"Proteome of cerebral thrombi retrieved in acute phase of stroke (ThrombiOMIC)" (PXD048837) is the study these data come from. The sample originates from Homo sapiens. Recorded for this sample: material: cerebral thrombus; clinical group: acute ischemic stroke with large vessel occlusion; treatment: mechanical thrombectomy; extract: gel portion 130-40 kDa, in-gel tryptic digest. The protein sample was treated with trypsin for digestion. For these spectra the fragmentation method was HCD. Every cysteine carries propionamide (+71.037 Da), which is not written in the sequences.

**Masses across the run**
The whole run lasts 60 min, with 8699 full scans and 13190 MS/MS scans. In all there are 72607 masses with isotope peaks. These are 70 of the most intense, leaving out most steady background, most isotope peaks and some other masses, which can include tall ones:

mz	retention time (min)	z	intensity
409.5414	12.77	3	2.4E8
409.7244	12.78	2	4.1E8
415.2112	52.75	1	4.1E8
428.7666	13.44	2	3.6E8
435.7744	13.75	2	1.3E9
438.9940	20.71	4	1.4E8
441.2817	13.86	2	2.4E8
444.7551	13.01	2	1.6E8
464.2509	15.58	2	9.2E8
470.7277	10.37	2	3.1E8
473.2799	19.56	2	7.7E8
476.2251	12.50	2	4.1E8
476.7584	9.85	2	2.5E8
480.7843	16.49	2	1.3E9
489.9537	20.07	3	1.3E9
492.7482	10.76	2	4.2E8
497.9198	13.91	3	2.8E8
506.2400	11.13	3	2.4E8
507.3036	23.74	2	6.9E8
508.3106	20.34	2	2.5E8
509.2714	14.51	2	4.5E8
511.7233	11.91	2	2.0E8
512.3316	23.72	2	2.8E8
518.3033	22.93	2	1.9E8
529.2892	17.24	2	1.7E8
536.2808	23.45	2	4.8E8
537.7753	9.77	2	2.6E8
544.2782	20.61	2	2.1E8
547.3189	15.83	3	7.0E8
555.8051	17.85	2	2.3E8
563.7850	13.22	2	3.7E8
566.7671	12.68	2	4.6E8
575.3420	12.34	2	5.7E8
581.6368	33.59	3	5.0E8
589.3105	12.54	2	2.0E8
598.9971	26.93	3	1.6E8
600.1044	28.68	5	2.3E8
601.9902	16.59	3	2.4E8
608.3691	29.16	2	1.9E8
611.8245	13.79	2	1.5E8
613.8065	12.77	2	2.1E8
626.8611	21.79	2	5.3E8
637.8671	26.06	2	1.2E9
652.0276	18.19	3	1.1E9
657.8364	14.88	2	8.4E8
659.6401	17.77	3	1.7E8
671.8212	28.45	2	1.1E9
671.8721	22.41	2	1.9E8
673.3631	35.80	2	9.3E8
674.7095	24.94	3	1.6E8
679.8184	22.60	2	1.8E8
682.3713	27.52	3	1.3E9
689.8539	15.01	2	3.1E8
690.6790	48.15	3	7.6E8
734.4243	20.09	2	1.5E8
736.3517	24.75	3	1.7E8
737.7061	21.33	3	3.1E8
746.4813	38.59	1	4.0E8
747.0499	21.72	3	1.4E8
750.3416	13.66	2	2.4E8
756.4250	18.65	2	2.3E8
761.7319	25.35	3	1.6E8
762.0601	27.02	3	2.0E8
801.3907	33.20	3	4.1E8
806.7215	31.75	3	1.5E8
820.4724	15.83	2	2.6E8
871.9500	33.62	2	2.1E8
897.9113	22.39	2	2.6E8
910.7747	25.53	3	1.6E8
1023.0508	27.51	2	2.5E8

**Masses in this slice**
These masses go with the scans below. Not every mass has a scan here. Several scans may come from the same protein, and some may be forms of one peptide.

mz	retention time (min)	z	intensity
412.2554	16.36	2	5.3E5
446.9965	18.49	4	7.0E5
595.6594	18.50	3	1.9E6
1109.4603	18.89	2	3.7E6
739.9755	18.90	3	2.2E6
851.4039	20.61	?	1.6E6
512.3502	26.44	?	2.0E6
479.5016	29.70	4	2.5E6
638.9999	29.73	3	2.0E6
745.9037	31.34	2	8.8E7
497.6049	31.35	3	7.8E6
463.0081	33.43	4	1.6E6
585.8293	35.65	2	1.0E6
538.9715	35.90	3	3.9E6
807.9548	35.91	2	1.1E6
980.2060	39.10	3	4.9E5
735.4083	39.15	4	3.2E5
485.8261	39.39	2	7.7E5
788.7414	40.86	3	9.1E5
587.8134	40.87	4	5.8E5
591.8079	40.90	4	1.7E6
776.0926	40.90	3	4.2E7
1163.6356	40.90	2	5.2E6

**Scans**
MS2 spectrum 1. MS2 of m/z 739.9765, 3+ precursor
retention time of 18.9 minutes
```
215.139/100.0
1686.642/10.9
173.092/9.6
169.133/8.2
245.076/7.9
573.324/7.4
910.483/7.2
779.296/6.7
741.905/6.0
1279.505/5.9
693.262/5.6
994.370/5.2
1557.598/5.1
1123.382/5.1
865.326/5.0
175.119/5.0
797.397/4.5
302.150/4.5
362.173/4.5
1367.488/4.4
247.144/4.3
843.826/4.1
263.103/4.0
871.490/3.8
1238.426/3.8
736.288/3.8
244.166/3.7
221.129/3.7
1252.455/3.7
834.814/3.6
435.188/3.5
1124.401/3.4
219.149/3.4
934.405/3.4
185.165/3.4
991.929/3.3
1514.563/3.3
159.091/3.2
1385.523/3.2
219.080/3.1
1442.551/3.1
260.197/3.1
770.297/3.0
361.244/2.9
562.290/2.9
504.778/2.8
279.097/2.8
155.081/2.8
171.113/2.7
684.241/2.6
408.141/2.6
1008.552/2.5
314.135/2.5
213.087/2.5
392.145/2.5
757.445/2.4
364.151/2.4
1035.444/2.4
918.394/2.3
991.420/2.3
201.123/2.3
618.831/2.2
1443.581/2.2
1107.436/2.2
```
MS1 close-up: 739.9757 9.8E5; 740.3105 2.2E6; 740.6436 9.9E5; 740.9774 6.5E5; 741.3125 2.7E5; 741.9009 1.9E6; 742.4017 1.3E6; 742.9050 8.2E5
Fragment assignments: y2 +PV = 215.139; y3 +M[Oxidation] = 362.173; b2 +AT = 173.092; b4 +FD = 435.188; b6 +EE = 693.262; b9 +EGR = 1035.444; b11 +DE = 1279.505; b12 +Y = 1442.551; b13 +D = 1557.598; b13^2 = 779.296; b14 +E = 1686.642; b14^2 = 843.826; b2-H2O = 155.081; b3-H2O = 302.150; b13-H2O^2 = 770.297; b14-H2O^2 = 834.814; internal VA = 171.113; internal AM[Oxidation] = 219.080; internal DE = 245.076; internal FD = 263.103; internal YD = 279.097; internal TFD = 364.151; internal FDE = 392.145; internal DEY = 408.141
Assignment: ATFDEEEGRDEYDEVAM[Oxidation]PV
Estimated confidence: 99%
Protein: Band 3 anion transport protein (SLC4A1, P02730)

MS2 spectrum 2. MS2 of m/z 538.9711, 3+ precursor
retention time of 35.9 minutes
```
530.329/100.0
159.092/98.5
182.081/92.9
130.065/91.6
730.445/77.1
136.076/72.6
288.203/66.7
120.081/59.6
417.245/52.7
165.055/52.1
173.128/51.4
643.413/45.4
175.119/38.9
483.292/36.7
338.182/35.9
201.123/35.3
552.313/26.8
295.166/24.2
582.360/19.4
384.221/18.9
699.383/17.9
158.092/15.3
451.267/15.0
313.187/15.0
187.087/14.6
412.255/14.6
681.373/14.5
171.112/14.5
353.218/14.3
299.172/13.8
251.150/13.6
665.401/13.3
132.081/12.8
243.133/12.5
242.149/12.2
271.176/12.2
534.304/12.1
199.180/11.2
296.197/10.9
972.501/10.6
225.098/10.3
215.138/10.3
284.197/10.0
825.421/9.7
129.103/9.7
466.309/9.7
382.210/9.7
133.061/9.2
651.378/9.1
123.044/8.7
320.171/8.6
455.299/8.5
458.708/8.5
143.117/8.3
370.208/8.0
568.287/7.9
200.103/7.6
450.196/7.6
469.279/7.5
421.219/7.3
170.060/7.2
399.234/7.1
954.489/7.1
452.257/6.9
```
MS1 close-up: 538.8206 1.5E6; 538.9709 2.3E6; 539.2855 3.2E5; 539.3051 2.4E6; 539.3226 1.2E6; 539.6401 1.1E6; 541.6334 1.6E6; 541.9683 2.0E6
Fragment assignments: y1 +R = 175.119; y2 +L = 288.203; y3 +E = 417.245; y4 +L = 530.329; y5 +L = 643.413; y6 +S = 730.445; b2 +LS = 201.123; b3 +H = 338.182; b4 +L = 451.267; b5 +T = 552.313; b6 +F = 699.383; b8 +WS = 972.501; y1-NH3 = 158.092; y2-NH3 = 271.176; y3-H2O = 399.234; b3-H2O = 320.171; b5-H2O = 534.304; b6-H2O = 681.373; b8-H2O = 954.489; a2 = 173.128; internal LT = 215.138; internal SH = 225.098; internal LE = 243.133; internal HL = 251.150; imm F = 120.081; imm W = 159.092
Assignment: LSHLTFWSLLELR
Estimated confidence: 99%
Protein: Band 3 anion transport protein (SLC4A1, P02730)

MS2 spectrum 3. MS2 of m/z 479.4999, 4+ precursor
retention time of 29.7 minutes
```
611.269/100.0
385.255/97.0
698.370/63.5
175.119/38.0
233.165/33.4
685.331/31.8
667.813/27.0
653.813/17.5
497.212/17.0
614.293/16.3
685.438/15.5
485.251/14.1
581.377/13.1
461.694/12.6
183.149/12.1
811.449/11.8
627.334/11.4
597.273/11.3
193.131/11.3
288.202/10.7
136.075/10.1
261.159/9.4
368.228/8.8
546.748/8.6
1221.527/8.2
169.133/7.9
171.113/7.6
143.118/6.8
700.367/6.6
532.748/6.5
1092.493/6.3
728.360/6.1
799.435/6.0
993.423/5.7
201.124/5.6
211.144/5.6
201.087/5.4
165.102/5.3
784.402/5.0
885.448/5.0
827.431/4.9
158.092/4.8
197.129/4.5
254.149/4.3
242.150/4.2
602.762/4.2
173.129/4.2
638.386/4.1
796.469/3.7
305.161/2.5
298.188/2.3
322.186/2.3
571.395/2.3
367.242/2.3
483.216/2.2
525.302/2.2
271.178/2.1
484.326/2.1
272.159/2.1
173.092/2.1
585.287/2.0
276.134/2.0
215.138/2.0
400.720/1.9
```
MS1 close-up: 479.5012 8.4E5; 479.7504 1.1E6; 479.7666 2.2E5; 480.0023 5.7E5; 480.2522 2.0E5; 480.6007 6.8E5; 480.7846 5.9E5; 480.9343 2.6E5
Fragment assignments: y1 +R = 175.119; y2 +I = 288.202; y3 +P = 385.255; y3^2 = 193.131; y4 +V = 484.326; y5 +P = 581.377; b2 +LQ = 242.150; b9 = 993.423; b10 +V = 1092.493; b11 +E = 1221.527; y1-NH3 = 158.092; y2-NH3 = 271.178; y3-H2O = 367.242; y3-NH3 = 368.228
Assignment: LQEAAELEAVELPVPIR with a calcium ion in place of two protons (+37.947 Da) (unlocalised)
Estimated confidence: 90%
Protein: Band 3 anion transport protein (SLC4A1, P02730)

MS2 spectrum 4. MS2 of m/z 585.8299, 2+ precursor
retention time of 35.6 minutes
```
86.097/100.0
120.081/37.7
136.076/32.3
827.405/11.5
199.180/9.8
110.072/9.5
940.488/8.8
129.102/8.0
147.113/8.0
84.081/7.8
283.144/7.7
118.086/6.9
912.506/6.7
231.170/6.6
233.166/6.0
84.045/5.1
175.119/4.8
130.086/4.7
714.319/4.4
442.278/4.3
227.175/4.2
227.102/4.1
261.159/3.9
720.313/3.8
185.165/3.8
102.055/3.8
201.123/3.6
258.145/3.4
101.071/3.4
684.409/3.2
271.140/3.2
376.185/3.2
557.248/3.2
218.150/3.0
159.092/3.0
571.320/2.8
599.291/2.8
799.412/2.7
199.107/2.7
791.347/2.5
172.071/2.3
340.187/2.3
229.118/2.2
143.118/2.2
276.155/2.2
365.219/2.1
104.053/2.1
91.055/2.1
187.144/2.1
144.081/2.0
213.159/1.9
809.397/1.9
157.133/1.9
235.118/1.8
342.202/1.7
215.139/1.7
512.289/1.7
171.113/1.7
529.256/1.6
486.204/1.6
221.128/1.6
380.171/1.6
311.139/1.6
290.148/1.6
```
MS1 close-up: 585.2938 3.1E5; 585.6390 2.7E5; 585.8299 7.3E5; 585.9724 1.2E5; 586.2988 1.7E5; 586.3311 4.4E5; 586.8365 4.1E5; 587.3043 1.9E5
Fragment assignments: y1 +V = 118.086; y2 +L = 231.170; b5 = 486.204; b6 +L = 599.291; b7 +D = 714.319; b8 +L = 827.405; b9 +L = 940.488; y2-H2O = 213.159; b8-H2O = 809.397; a8 = 799.412; internal LL-CO = 199.180; internal LD-CO = 201.123; internal LL = 227.175; internal LD = 229.118; internal LDL = 342.202; imm L/I = 86.097; imm H = 110.072; imm F = 120.081
Assignment: GSGFHLDLLLV
Estimated confidence: 80%
Protein: Band 3 anion transport protein (SLC4A1, P02730), if the peptide is right

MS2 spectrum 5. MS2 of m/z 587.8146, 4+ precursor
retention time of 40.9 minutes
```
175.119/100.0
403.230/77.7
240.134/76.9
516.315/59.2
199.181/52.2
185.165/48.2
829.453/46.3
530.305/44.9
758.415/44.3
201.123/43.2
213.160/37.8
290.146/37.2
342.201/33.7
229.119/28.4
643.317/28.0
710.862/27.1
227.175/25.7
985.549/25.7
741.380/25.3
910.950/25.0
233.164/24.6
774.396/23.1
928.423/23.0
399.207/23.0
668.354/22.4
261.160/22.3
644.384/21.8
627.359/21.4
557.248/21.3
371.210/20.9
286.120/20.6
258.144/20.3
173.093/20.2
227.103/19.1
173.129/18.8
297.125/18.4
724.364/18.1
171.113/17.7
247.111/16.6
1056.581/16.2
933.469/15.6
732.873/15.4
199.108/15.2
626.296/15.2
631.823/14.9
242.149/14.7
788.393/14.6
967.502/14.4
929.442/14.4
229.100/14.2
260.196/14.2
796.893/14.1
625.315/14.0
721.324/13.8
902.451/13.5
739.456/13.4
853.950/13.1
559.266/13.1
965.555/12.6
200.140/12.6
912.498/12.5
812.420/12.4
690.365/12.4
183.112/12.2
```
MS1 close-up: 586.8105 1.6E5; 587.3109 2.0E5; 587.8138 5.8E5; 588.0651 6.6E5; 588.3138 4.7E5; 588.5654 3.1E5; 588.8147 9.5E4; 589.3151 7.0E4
Fragment assignments: y1 +R = 175.119; y2 +D = 290.146; y3 +L = 403.230; y4 +L = 516.315; y6 +NQ = 758.415; y7 +A = 829.453; y9 +GV = 985.549; y10 +A = 1056.581; b3 +GTV = 258.144; y7-NH3 = 812.420; b3-H2O = 240.134; internal LAG = 242.149; internal LLD = 342.201
Assignment: GTVLLDLQETSLAGVANQLLDR, carrying a sodium ion in place of a proton (+21.982 Da) at an undetermined site
Estimated confidence: 40%
Protein: Band 3 anion transport protein (SLC4A1, P02730), if the peptide is right

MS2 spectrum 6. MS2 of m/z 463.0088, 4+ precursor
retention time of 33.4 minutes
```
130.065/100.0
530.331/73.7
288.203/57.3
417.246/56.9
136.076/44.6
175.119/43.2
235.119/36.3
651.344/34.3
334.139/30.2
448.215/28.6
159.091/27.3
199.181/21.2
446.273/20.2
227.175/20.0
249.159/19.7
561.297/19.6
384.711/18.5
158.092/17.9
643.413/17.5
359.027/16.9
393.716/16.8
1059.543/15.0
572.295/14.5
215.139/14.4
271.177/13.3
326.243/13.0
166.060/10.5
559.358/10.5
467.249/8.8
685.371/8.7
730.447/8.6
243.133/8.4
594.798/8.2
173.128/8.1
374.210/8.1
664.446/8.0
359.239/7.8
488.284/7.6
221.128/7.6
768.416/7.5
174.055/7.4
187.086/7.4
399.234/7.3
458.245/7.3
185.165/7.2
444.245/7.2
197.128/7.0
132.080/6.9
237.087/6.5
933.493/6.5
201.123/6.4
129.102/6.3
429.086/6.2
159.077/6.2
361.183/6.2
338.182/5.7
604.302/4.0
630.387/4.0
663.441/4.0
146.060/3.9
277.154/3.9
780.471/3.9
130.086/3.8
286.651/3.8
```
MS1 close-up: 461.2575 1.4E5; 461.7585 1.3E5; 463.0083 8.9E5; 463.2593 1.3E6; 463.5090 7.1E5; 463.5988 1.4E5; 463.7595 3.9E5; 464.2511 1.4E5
Relative to scan 2, the neutral mass is about 234.11 Da heavier. Recurring here: scan 2's y1, y2, y3, y4, y5 and y6. Moved by the same mass: scan 2's b3 to 572.295 (b5 here), b4 to 685.371 (b6 here), b6 to 933.493 (b8 here).
Fragment assignments: y1 +R = 175.119; y2 +L = 288.203; y3 +E = 417.246; y4 +L = 530.331; y5 +L = 643.413; y6 +S = 730.447; b2 +PH = 235.119; b5 +LSH = 572.295; b5^2 = 286.651; b6 +L = 685.371; b7^2 +T = 393.716; b8 +F = 933.493; b8^2 = 467.249; y1-NH3 = 158.092; y2-NH3 = 271.177; y3-H2O = 399.234; b7-H2O = 768.416; b7-H2O^2 = 384.711; b8-H2O^2 = 458.245; b10-H2O^2 = 594.798; b11-H2O^2 = 651.344; internal LS-CO = 173.128; internal LT-H2O = 197.128; internal LL-CO = 199.181; internal LS = 201.123; internal LT = 215.139; internal LL = 227.175; internal LE = 243.133; internal HLS = 338.182; imm W = 159.091
Assignment: PHLSHLTFWSLLELR
Estimated confidence: 99%
Protein: Band 3 anion transport protein (SLC4A1, P02730)

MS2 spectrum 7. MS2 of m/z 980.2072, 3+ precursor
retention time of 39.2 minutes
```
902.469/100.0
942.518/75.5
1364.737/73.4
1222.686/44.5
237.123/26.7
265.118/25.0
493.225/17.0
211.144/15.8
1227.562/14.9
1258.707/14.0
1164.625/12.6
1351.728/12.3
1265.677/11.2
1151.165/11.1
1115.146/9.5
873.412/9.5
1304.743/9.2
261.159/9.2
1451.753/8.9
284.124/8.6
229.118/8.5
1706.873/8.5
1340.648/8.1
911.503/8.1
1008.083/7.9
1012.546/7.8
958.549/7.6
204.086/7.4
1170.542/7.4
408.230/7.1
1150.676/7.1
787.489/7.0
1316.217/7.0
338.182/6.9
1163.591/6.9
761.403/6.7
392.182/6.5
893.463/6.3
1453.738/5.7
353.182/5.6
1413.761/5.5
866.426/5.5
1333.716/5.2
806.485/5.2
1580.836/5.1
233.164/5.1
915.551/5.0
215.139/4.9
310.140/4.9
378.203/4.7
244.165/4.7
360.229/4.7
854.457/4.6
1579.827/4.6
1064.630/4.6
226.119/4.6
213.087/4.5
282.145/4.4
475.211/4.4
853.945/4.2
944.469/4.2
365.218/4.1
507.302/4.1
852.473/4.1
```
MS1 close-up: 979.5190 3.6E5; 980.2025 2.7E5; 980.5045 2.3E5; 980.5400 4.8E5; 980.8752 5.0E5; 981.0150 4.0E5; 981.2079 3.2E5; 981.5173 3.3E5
Fragment assignments: y7 = 787.489; y8 +Q = 915.551; y11 +FLE = 1304.743; y15^2 = 852.473; y17^2 +LV = 958.549; y18^2 +V = 1008.083; y19^2 +L = 1064.630; y20^2 +T = 1115.146; y21^2 +A = 1150.676; y23^2 +SE = 1258.707; y24^2 +D = 1316.217; y25^2 +P = 1364.737; y26^3 +P = 942.518; b2 +IP = 211.144; b19^2 = 1012.546; b23-NH3^2 = 1222.686; internal PPD = 310.140
Assignment: IPPDSEATLVLVGRADFLEQPVLGFVR
Estimated confidence: 90%
Protein: Band 3 anion transport protein (SLC4A1, P02730)
Likely interfering peptide: TYLDIEPITGFTLQFAK, charge 2, m/z 979.02; its peaks: b2 = 265.118; y3 = 365.218; b3 = 378.203; y8 = 911.503; y12 = 1351.728

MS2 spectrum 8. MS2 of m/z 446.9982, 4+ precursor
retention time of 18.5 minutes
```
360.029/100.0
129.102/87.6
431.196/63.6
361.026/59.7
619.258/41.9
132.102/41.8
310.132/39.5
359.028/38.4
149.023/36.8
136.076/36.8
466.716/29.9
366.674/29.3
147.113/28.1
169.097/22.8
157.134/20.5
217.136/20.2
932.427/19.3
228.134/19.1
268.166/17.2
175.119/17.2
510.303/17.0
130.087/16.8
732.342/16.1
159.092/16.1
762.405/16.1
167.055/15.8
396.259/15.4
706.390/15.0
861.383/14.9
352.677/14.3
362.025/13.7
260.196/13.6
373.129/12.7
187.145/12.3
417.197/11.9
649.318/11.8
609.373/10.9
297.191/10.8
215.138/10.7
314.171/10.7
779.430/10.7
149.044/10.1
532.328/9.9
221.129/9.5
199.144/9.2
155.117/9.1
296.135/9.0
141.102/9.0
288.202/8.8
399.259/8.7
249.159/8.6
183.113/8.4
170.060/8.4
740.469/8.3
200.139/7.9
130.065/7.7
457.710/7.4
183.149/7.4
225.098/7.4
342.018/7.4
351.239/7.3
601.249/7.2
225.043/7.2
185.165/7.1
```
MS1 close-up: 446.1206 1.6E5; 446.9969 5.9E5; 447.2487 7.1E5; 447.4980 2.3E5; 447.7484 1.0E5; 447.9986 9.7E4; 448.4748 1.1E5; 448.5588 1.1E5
Fragment assignments: y1 +L = 132.102; y4 +PAV = 399.259; y8 = 740.469; b2 +HS = 225.098; b6 = 619.258; b6^2 = 310.132; b7 +L = 732.342; b7^2 = 366.674; b8 +E = 861.383; b8^2 = 431.196; b9 +A = 932.427; b9^2 = 466.716; b6-H2O = 601.249; b9-H2O^2 = 457.710; internal LGG = 228.134; internal PAV = 268.166; internal SHA = 296.135; internal KPA = 297.191; internal LEA = 314.171; internal VKPA = 396.259
Assignment: HSHAGELEALGGVKPAVL
Estimated confidence: 90%
Protein: Band 3 anion transport protein (SLC4A1, P02730)

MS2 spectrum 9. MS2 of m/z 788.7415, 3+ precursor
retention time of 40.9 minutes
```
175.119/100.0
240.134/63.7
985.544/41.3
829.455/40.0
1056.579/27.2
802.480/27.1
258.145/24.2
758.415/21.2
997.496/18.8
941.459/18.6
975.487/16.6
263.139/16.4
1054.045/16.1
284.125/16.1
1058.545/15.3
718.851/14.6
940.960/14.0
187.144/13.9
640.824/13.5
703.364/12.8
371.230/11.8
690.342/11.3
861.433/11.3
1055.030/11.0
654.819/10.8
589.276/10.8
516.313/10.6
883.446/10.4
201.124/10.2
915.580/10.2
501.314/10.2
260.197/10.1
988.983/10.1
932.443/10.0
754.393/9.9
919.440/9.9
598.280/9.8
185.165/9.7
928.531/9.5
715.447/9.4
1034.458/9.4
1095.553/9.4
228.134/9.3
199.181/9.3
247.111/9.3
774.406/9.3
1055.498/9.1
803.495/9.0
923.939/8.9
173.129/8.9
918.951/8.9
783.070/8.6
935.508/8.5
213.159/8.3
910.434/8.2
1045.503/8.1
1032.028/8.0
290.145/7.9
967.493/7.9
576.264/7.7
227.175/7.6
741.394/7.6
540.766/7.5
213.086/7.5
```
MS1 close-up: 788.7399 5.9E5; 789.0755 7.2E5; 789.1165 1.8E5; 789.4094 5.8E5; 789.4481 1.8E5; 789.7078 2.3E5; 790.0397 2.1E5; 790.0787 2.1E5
Fragment assignments: y1 +R = 175.119; y2 +D = 290.145; y4 +LL = 516.313; y6 +NQ = 758.415; y7 +A = 829.455; y8 +V = 928.531; y9 +G = 985.544; y10 +A = 1056.579; y16^2 = 883.446; y17^2 +D = 940.960; y18^2 +L = 997.496; y19^2 +L = 1054.045; b3 +GTV = 258.145; b4 +L = 371.230; y6-NH3 = 741.394; y17-NH3^2 = 932.443; y18-NH3^2 = 988.983; b3-H2O = 240.134; prec-NH3^3 = 783.070; internal TV-CO = 173.129; internal VL-CO = 185.165; internal LL-CO = 199.181; internal TV = 201.124; internal VL = 213.159; internal LL = 227.175; internal AGV = 228.134; y17^2+i = 941.459
Assignment: GTVLLDLQETSLAGVANQLLDR plus a calcium ion in place of two protons (+37.947 Da), site not determined
Estimated confidence: 90%
Protein: Band 3 anion transport protein (SLC4A1, P02730)

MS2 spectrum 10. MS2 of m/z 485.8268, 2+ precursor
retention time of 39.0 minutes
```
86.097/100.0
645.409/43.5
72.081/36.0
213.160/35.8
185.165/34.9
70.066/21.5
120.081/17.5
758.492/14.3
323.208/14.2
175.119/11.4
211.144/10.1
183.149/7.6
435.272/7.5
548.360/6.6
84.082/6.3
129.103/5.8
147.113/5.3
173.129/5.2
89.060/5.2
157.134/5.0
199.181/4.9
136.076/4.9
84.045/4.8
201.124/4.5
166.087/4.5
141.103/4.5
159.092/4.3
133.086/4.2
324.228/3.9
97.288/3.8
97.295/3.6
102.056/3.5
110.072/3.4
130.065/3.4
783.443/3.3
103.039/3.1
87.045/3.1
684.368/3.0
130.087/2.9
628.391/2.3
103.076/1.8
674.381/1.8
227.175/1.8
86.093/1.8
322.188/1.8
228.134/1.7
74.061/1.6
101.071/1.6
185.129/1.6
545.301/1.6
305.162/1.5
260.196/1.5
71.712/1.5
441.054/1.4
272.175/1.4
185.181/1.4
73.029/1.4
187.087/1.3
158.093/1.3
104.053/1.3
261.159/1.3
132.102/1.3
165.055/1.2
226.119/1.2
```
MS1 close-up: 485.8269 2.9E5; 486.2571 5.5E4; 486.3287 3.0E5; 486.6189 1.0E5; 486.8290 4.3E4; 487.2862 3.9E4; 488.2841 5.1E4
Fragment assignments: y1 +R = 175.119; y2 +F = 322.188; y3 +I = 435.272; y4 +L = 548.360; y5 +P = 645.409; y5^2 = 323.208; y6 +L = 758.492; b2 +VL = 213.160; y1-NH3 = 158.093; y2-NH3 = 305.162; a2 = 185.165; internal LP-CO = 183.149; internal LL-CO = 199.181; internal LP = 211.144; internal LL = 227.175; internal IF = 261.159; internal LLP = 324.228; imm P = 70.066; imm V = 72.081; imm L/I = 86.097; imm F = 120.081
Assignment: VLLPLIFR
Estimated confidence: 99%
Protein: Band 3 anion transport protein (SLC4A1, P02730)

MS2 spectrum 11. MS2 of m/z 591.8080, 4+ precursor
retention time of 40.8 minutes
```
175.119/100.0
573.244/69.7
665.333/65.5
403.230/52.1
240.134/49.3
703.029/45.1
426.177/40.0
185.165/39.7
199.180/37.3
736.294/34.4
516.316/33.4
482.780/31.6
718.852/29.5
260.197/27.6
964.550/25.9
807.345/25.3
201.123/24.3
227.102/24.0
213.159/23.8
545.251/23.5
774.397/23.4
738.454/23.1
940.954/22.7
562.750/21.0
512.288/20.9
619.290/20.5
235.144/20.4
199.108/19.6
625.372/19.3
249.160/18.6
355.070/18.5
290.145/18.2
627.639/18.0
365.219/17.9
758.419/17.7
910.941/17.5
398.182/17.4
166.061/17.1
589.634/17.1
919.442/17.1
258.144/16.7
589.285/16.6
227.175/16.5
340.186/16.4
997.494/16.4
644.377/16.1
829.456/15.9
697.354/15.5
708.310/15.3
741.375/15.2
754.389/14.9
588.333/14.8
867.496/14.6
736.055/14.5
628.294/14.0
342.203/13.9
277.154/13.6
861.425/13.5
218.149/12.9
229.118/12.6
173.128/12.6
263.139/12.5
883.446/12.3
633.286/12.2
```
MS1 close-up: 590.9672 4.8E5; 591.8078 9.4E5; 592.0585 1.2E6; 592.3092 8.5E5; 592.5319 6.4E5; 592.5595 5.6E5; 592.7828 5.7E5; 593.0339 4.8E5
Same neutral mass as scan 9, at another charge and at about the same time. The peaks in common include scan 9's y1, y2, y4, y6, y7, y16^2, y17^2 and y18^2.
Fragment assignments: y1 +R = 175.119; y2 +D = 290.145; y3 +L = 403.230; y4 +L = 516.316; y5 +Q = 644.377; y6 +N = 758.419; y7 +A = 829.456; y16^2 = 883.446; y17^2 +D = 940.954; y18^2 +L = 997.494; b3 +GTV = 258.144; y6-NH3 = 741.375; b3-H2O = 240.134; internal LLD = 342.203
Assignment: GTVLLDLQETSLAGVANQLLDR and a calcium ion in place of two protons (+37.947 Da), position not fixed by the fragments
Estimated confidence: 90%
Protein: Band 3 anion transport protein (SLC4A1, P02730)

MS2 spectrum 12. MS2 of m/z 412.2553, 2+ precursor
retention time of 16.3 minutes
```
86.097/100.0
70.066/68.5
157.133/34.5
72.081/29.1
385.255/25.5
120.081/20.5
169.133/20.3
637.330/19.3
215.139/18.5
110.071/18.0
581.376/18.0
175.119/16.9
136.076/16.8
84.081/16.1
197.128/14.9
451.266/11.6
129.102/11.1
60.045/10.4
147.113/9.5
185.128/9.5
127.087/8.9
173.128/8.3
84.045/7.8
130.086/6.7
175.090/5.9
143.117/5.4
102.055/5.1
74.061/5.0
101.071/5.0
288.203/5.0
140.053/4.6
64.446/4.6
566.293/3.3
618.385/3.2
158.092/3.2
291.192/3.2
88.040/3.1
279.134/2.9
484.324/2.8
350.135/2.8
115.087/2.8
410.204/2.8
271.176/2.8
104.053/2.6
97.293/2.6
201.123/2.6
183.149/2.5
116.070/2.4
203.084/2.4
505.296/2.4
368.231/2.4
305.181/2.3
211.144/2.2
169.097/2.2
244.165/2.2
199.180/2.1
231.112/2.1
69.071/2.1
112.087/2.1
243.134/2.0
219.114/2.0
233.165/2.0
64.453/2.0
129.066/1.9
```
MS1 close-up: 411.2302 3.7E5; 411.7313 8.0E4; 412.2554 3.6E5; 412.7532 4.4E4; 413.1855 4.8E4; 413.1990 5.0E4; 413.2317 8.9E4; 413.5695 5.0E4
Against scan 3, the neutral mass is about 1091.47 Da lighter. The peaks in common include that scan's y1, y2, y3, y4 and y5.
Fragment assignments: y1 +R = 175.119; y2 +I = 288.203; y3 +P = 385.255; y4 +V = 484.324; y5 +P = 581.376; y5^2 = 291.192; b2 +EL = 243.134; y1-NH3 = 158.092; y2-NH3 = 271.176; y3-NH3 = 368.231; a1 = 102.055; a2 = 215.139; internal PV-CO = 169.133; internal LP-CO = 183.149; internal PV = 197.128; internal LP = 211.144; imm P = 70.066; imm V = 72.081; imm E-H2O = 84.045; imm L/I = 86.097; imm R-NH3 = 112.087
Assignment: ELPVPIR
Estimated confidence: 98%
Protein: Band 3 anion transport protein (SLC4A1, P02730)

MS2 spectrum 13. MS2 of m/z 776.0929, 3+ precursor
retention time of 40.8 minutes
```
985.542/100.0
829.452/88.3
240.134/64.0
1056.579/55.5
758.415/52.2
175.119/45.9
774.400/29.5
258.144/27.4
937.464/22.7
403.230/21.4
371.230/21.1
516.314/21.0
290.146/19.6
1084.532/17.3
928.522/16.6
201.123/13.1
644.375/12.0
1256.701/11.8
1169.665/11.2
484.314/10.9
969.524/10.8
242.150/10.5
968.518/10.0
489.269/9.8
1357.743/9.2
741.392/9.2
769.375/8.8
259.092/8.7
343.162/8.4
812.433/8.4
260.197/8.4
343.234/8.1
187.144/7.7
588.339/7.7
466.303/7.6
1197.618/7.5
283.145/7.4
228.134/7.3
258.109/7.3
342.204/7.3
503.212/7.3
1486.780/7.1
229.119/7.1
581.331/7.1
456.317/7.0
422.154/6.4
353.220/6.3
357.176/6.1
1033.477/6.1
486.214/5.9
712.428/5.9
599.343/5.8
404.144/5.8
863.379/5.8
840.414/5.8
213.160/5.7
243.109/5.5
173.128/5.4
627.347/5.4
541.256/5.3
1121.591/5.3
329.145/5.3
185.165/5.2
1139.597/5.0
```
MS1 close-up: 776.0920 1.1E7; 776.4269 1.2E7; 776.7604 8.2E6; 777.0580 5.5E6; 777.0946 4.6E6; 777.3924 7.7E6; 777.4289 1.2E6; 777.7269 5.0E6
Against scan 9, the neutral mass is about 37.95 Da lighter. The peaks in common include scan 9's y1, y2, y4, y6, y7, y8, y9 and y10.
Fragment assignments: y1 +R = 175.119; y2 +D = 290.146; y3 +L = 403.230; y4 +L = 516.314; y5 +Q = 644.375; y6 +N = 758.415; y7 +A = 829.452; y8 +V = 928.522; y9 +G = 985.542; y10 +A = 1056.579; y11 +L = 1169.665; y12 +S = 1256.701; y13 +T = 1357.743; y14 +E = 1486.780; b3 +GTV = 258.144; b4 +L = 371.230; b5 +L = 484.314; b6 +D = 599.343; b7 +L = 712.428; b9 +QE = 969.524; y5-NH3 = 627.347; y6-NH3 = 741.392; y7-NH3 = 812.433; y9-NH3 = 968.518; b3-H2O = 240.134; b4-H2O = 353.220; b5-H2O = 466.303; b6-H2O = 581.331; b11-H2O = 1139.597; a4 = 343.234; a5 = 456.317; internal TV-CO = 173.128; internal VL-CO = 185.165; internal TV = 201.123; internal VL = 213.160; internal AGV = 228.134; internal LD = 229.119; internal LQ = 242.150; internal NQ = 243.109; internal QE = 258.109; internal LLD = 342.204; internal DLQ = 357.176
Assignment: GTVLLDLQETSLAGVANQLLDR
Estimated confidence: 99%
Protein: Band 3 anion transport protein (SLC4A1, P02730)
Likely interfering peptide: EEYVLNDIGVIFYGEVNDIK, charge 3, m/z 777.06; its peaks: b2 = 259.092; y2 = 260.197; b3 = 422.154; y4 = 489.269; y5 = 588.339; y7 = 774.400; b7 = 863.379; y8 = 937.464; y9 = 1084.532; y10 = 1197.618

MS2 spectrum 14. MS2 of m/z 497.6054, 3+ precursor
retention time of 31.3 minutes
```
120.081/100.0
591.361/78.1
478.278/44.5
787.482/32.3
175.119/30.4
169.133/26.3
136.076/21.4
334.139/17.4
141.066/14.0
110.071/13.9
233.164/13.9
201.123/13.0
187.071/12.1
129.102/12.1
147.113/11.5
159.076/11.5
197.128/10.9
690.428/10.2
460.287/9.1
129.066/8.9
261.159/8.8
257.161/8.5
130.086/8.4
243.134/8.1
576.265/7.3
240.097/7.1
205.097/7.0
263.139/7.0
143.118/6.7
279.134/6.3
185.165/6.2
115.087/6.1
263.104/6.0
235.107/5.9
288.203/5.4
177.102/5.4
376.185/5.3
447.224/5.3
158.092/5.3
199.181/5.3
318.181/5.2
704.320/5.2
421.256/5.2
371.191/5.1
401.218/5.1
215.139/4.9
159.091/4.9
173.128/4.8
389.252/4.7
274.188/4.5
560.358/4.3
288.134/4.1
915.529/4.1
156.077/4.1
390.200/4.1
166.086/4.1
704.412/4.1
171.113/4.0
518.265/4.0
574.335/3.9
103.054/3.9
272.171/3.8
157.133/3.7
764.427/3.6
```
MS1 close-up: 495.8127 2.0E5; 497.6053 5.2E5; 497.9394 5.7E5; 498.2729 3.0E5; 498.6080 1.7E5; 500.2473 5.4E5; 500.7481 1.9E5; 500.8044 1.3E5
Fragment assignments: y1 +R = 175.119; y2 +V = 274.188; y3 +F = 421.256; y4 +G = 478.278; y5 +L = 591.361; y6 +V = 690.428; y7 +P = 787.482; b2 +AD = 187.071; b3 +F = 334.139; b4 +L = 447.224; b5 +E = 576.265; b6 +Q = 704.320; y1-NH3 = 158.092; y2-NH3 = 257.161; y5-NH3 = 574.335; a2 = 159.076; internal LG-CO = 143.118; internal PV-CO = 169.133; internal LG = 171.113; internal GF-CO = 177.102; internal PV = 197.128; internal GF = 205.097; internal LE-CO = 215.139; internal FL-CO = 233.164; internal DF-CO = 235.107; internal LE = 243.134; internal FL = 261.159; internal DF = 263.104; internal LGF = 318.181; internal LEQ = 371.191; internal DFL = 376.185; internal FLE = 390.200; imm F = 120.081
Assignment: ADFLEQPVLGFVR
Estimated confidence: 99%
Protein: Band 3 anion transport protein (SLC4A1, P02730)

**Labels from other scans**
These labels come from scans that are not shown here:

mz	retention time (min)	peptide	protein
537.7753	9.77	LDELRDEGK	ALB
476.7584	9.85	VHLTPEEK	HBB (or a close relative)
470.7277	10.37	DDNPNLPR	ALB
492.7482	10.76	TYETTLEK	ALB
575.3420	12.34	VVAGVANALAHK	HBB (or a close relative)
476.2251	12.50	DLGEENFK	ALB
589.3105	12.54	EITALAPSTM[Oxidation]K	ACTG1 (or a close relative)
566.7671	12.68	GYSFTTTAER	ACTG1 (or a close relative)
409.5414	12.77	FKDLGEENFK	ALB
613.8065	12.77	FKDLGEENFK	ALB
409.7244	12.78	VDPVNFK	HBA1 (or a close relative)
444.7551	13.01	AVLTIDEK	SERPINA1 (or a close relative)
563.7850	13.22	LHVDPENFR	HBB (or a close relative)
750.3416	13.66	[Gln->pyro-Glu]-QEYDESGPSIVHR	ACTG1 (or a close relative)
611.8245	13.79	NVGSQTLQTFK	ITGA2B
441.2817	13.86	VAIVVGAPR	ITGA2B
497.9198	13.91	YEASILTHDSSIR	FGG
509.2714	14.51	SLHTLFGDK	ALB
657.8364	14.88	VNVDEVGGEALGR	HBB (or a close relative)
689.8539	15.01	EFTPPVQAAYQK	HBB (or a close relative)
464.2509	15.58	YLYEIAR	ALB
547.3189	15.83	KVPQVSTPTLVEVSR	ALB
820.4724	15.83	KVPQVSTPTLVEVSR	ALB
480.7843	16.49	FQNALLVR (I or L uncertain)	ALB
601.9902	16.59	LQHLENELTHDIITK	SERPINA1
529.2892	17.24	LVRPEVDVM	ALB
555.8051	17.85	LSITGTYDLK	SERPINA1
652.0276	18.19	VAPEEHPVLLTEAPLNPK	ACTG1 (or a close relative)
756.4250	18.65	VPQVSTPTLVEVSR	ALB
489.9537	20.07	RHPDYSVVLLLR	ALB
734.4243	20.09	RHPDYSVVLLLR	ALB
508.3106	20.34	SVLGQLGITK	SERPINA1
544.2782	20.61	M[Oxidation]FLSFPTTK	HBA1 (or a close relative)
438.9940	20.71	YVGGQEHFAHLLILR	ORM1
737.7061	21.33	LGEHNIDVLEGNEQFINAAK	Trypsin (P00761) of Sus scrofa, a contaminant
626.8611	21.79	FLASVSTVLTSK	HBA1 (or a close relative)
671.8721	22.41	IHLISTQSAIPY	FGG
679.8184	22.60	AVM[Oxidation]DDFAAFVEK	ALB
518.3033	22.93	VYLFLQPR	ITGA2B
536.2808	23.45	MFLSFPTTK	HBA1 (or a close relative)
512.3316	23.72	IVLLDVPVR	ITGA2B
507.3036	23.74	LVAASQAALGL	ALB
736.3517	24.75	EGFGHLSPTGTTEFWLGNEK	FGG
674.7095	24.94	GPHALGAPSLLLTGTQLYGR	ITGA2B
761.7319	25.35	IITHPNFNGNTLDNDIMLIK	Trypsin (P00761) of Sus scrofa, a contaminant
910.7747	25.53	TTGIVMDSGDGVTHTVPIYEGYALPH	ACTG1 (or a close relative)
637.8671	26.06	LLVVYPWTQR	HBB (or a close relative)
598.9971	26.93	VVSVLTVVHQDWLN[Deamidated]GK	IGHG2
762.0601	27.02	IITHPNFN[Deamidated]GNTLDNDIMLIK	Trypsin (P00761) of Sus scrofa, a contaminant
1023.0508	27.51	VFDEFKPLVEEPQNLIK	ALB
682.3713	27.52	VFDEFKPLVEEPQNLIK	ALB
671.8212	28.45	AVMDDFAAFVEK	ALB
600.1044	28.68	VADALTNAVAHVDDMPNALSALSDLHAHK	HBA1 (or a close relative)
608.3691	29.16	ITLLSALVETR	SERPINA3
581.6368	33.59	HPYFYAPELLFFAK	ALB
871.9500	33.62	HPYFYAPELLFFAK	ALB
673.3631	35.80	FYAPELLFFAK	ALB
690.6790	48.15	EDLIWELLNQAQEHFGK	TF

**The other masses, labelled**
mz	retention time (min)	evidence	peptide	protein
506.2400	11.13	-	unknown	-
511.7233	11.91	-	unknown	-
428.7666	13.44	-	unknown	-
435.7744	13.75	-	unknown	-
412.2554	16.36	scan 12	ELPVPIR	SLC4A1
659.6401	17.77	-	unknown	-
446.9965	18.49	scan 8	HSHAGELEALGGVKPAVL	SLC4A1
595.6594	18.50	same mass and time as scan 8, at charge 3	HSHAGELEALGGVKPAVL	SLC4A1
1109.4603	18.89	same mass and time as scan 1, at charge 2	ATFDEEEGRDEYDEVAM[Oxidation]PV	SLC4A1
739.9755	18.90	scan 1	ATFDEEEGRDEYDEVAM[Oxidation]PV	SLC4A1
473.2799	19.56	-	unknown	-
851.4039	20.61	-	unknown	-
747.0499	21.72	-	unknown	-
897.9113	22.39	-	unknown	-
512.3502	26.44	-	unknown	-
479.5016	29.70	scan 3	LQEAAELEAVELPVPIR plus a calcium ion in place of two protons (+37.947 Da), site not determined	SLC4A1
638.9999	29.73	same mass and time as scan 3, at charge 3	LQEAAELEAVELPVPIR and a calcium ion in place of two protons (+37.947 Da), position not fixed by the fragments	SLC4A1
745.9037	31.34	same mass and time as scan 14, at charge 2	ADFLEQPVLGFVR	SLC4A1
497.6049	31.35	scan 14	ADFLEQPVLGFVR	SLC4A1
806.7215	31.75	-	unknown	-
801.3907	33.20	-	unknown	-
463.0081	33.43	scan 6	PHLSHLTFWSLLELR	SLC4A1
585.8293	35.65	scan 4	GSGFHLDLLLV (uncertain)	SLC4A1, if the peptide is right
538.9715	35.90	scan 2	LSHLTFWSLLELR	SLC4A1
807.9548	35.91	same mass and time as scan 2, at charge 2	LSHLTFWSLLELR	SLC4A1
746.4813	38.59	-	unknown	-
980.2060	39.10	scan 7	IPPDSEATLVLVGRADFLEQPVLGFVR	SLC4A1
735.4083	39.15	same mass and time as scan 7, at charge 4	IPPDSEATLVLVGRADFLEQPVLGFVR	SLC4A1
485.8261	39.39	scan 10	VLLPLIFR	SLC4A1
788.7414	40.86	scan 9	GTVLLDLQETSLAGVANQLLDR with a calcium ion in place of two protons (+37.947 Da) (unlocalised)	SLC4A1
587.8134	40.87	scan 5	GTVLLDLQETSLAGVANQLLDR with a sodium ion in place of a proton (+21.982 Da); the site is not settled (only a guess)	SLC4A1, if the peptide is right
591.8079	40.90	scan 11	GTVLLDLQETSLAGVANQLLDR and a calcium ion in place of two protons (+37.947 Da), position not fixed by the fragments	SLC4A1
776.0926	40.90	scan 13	GTVLLDLQETSLAGVANQLLDR	SLC4A1
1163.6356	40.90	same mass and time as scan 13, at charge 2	GTVLLDLQETSLAGVANQLLDR	SLC4A1
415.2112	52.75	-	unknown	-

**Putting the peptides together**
- Scans 1, 2, 3, 6, 7, 8, 9, 10, 11, 12, 13 and 14: 10 peptides of Band 3 anion transport protein (SLC4A1, P02730). These scans cover residues 97-111, 117-138, 161-178, 220-263, 872-879 and 893-911 of its 911 residues. Scans 4 and 5 may belong here too.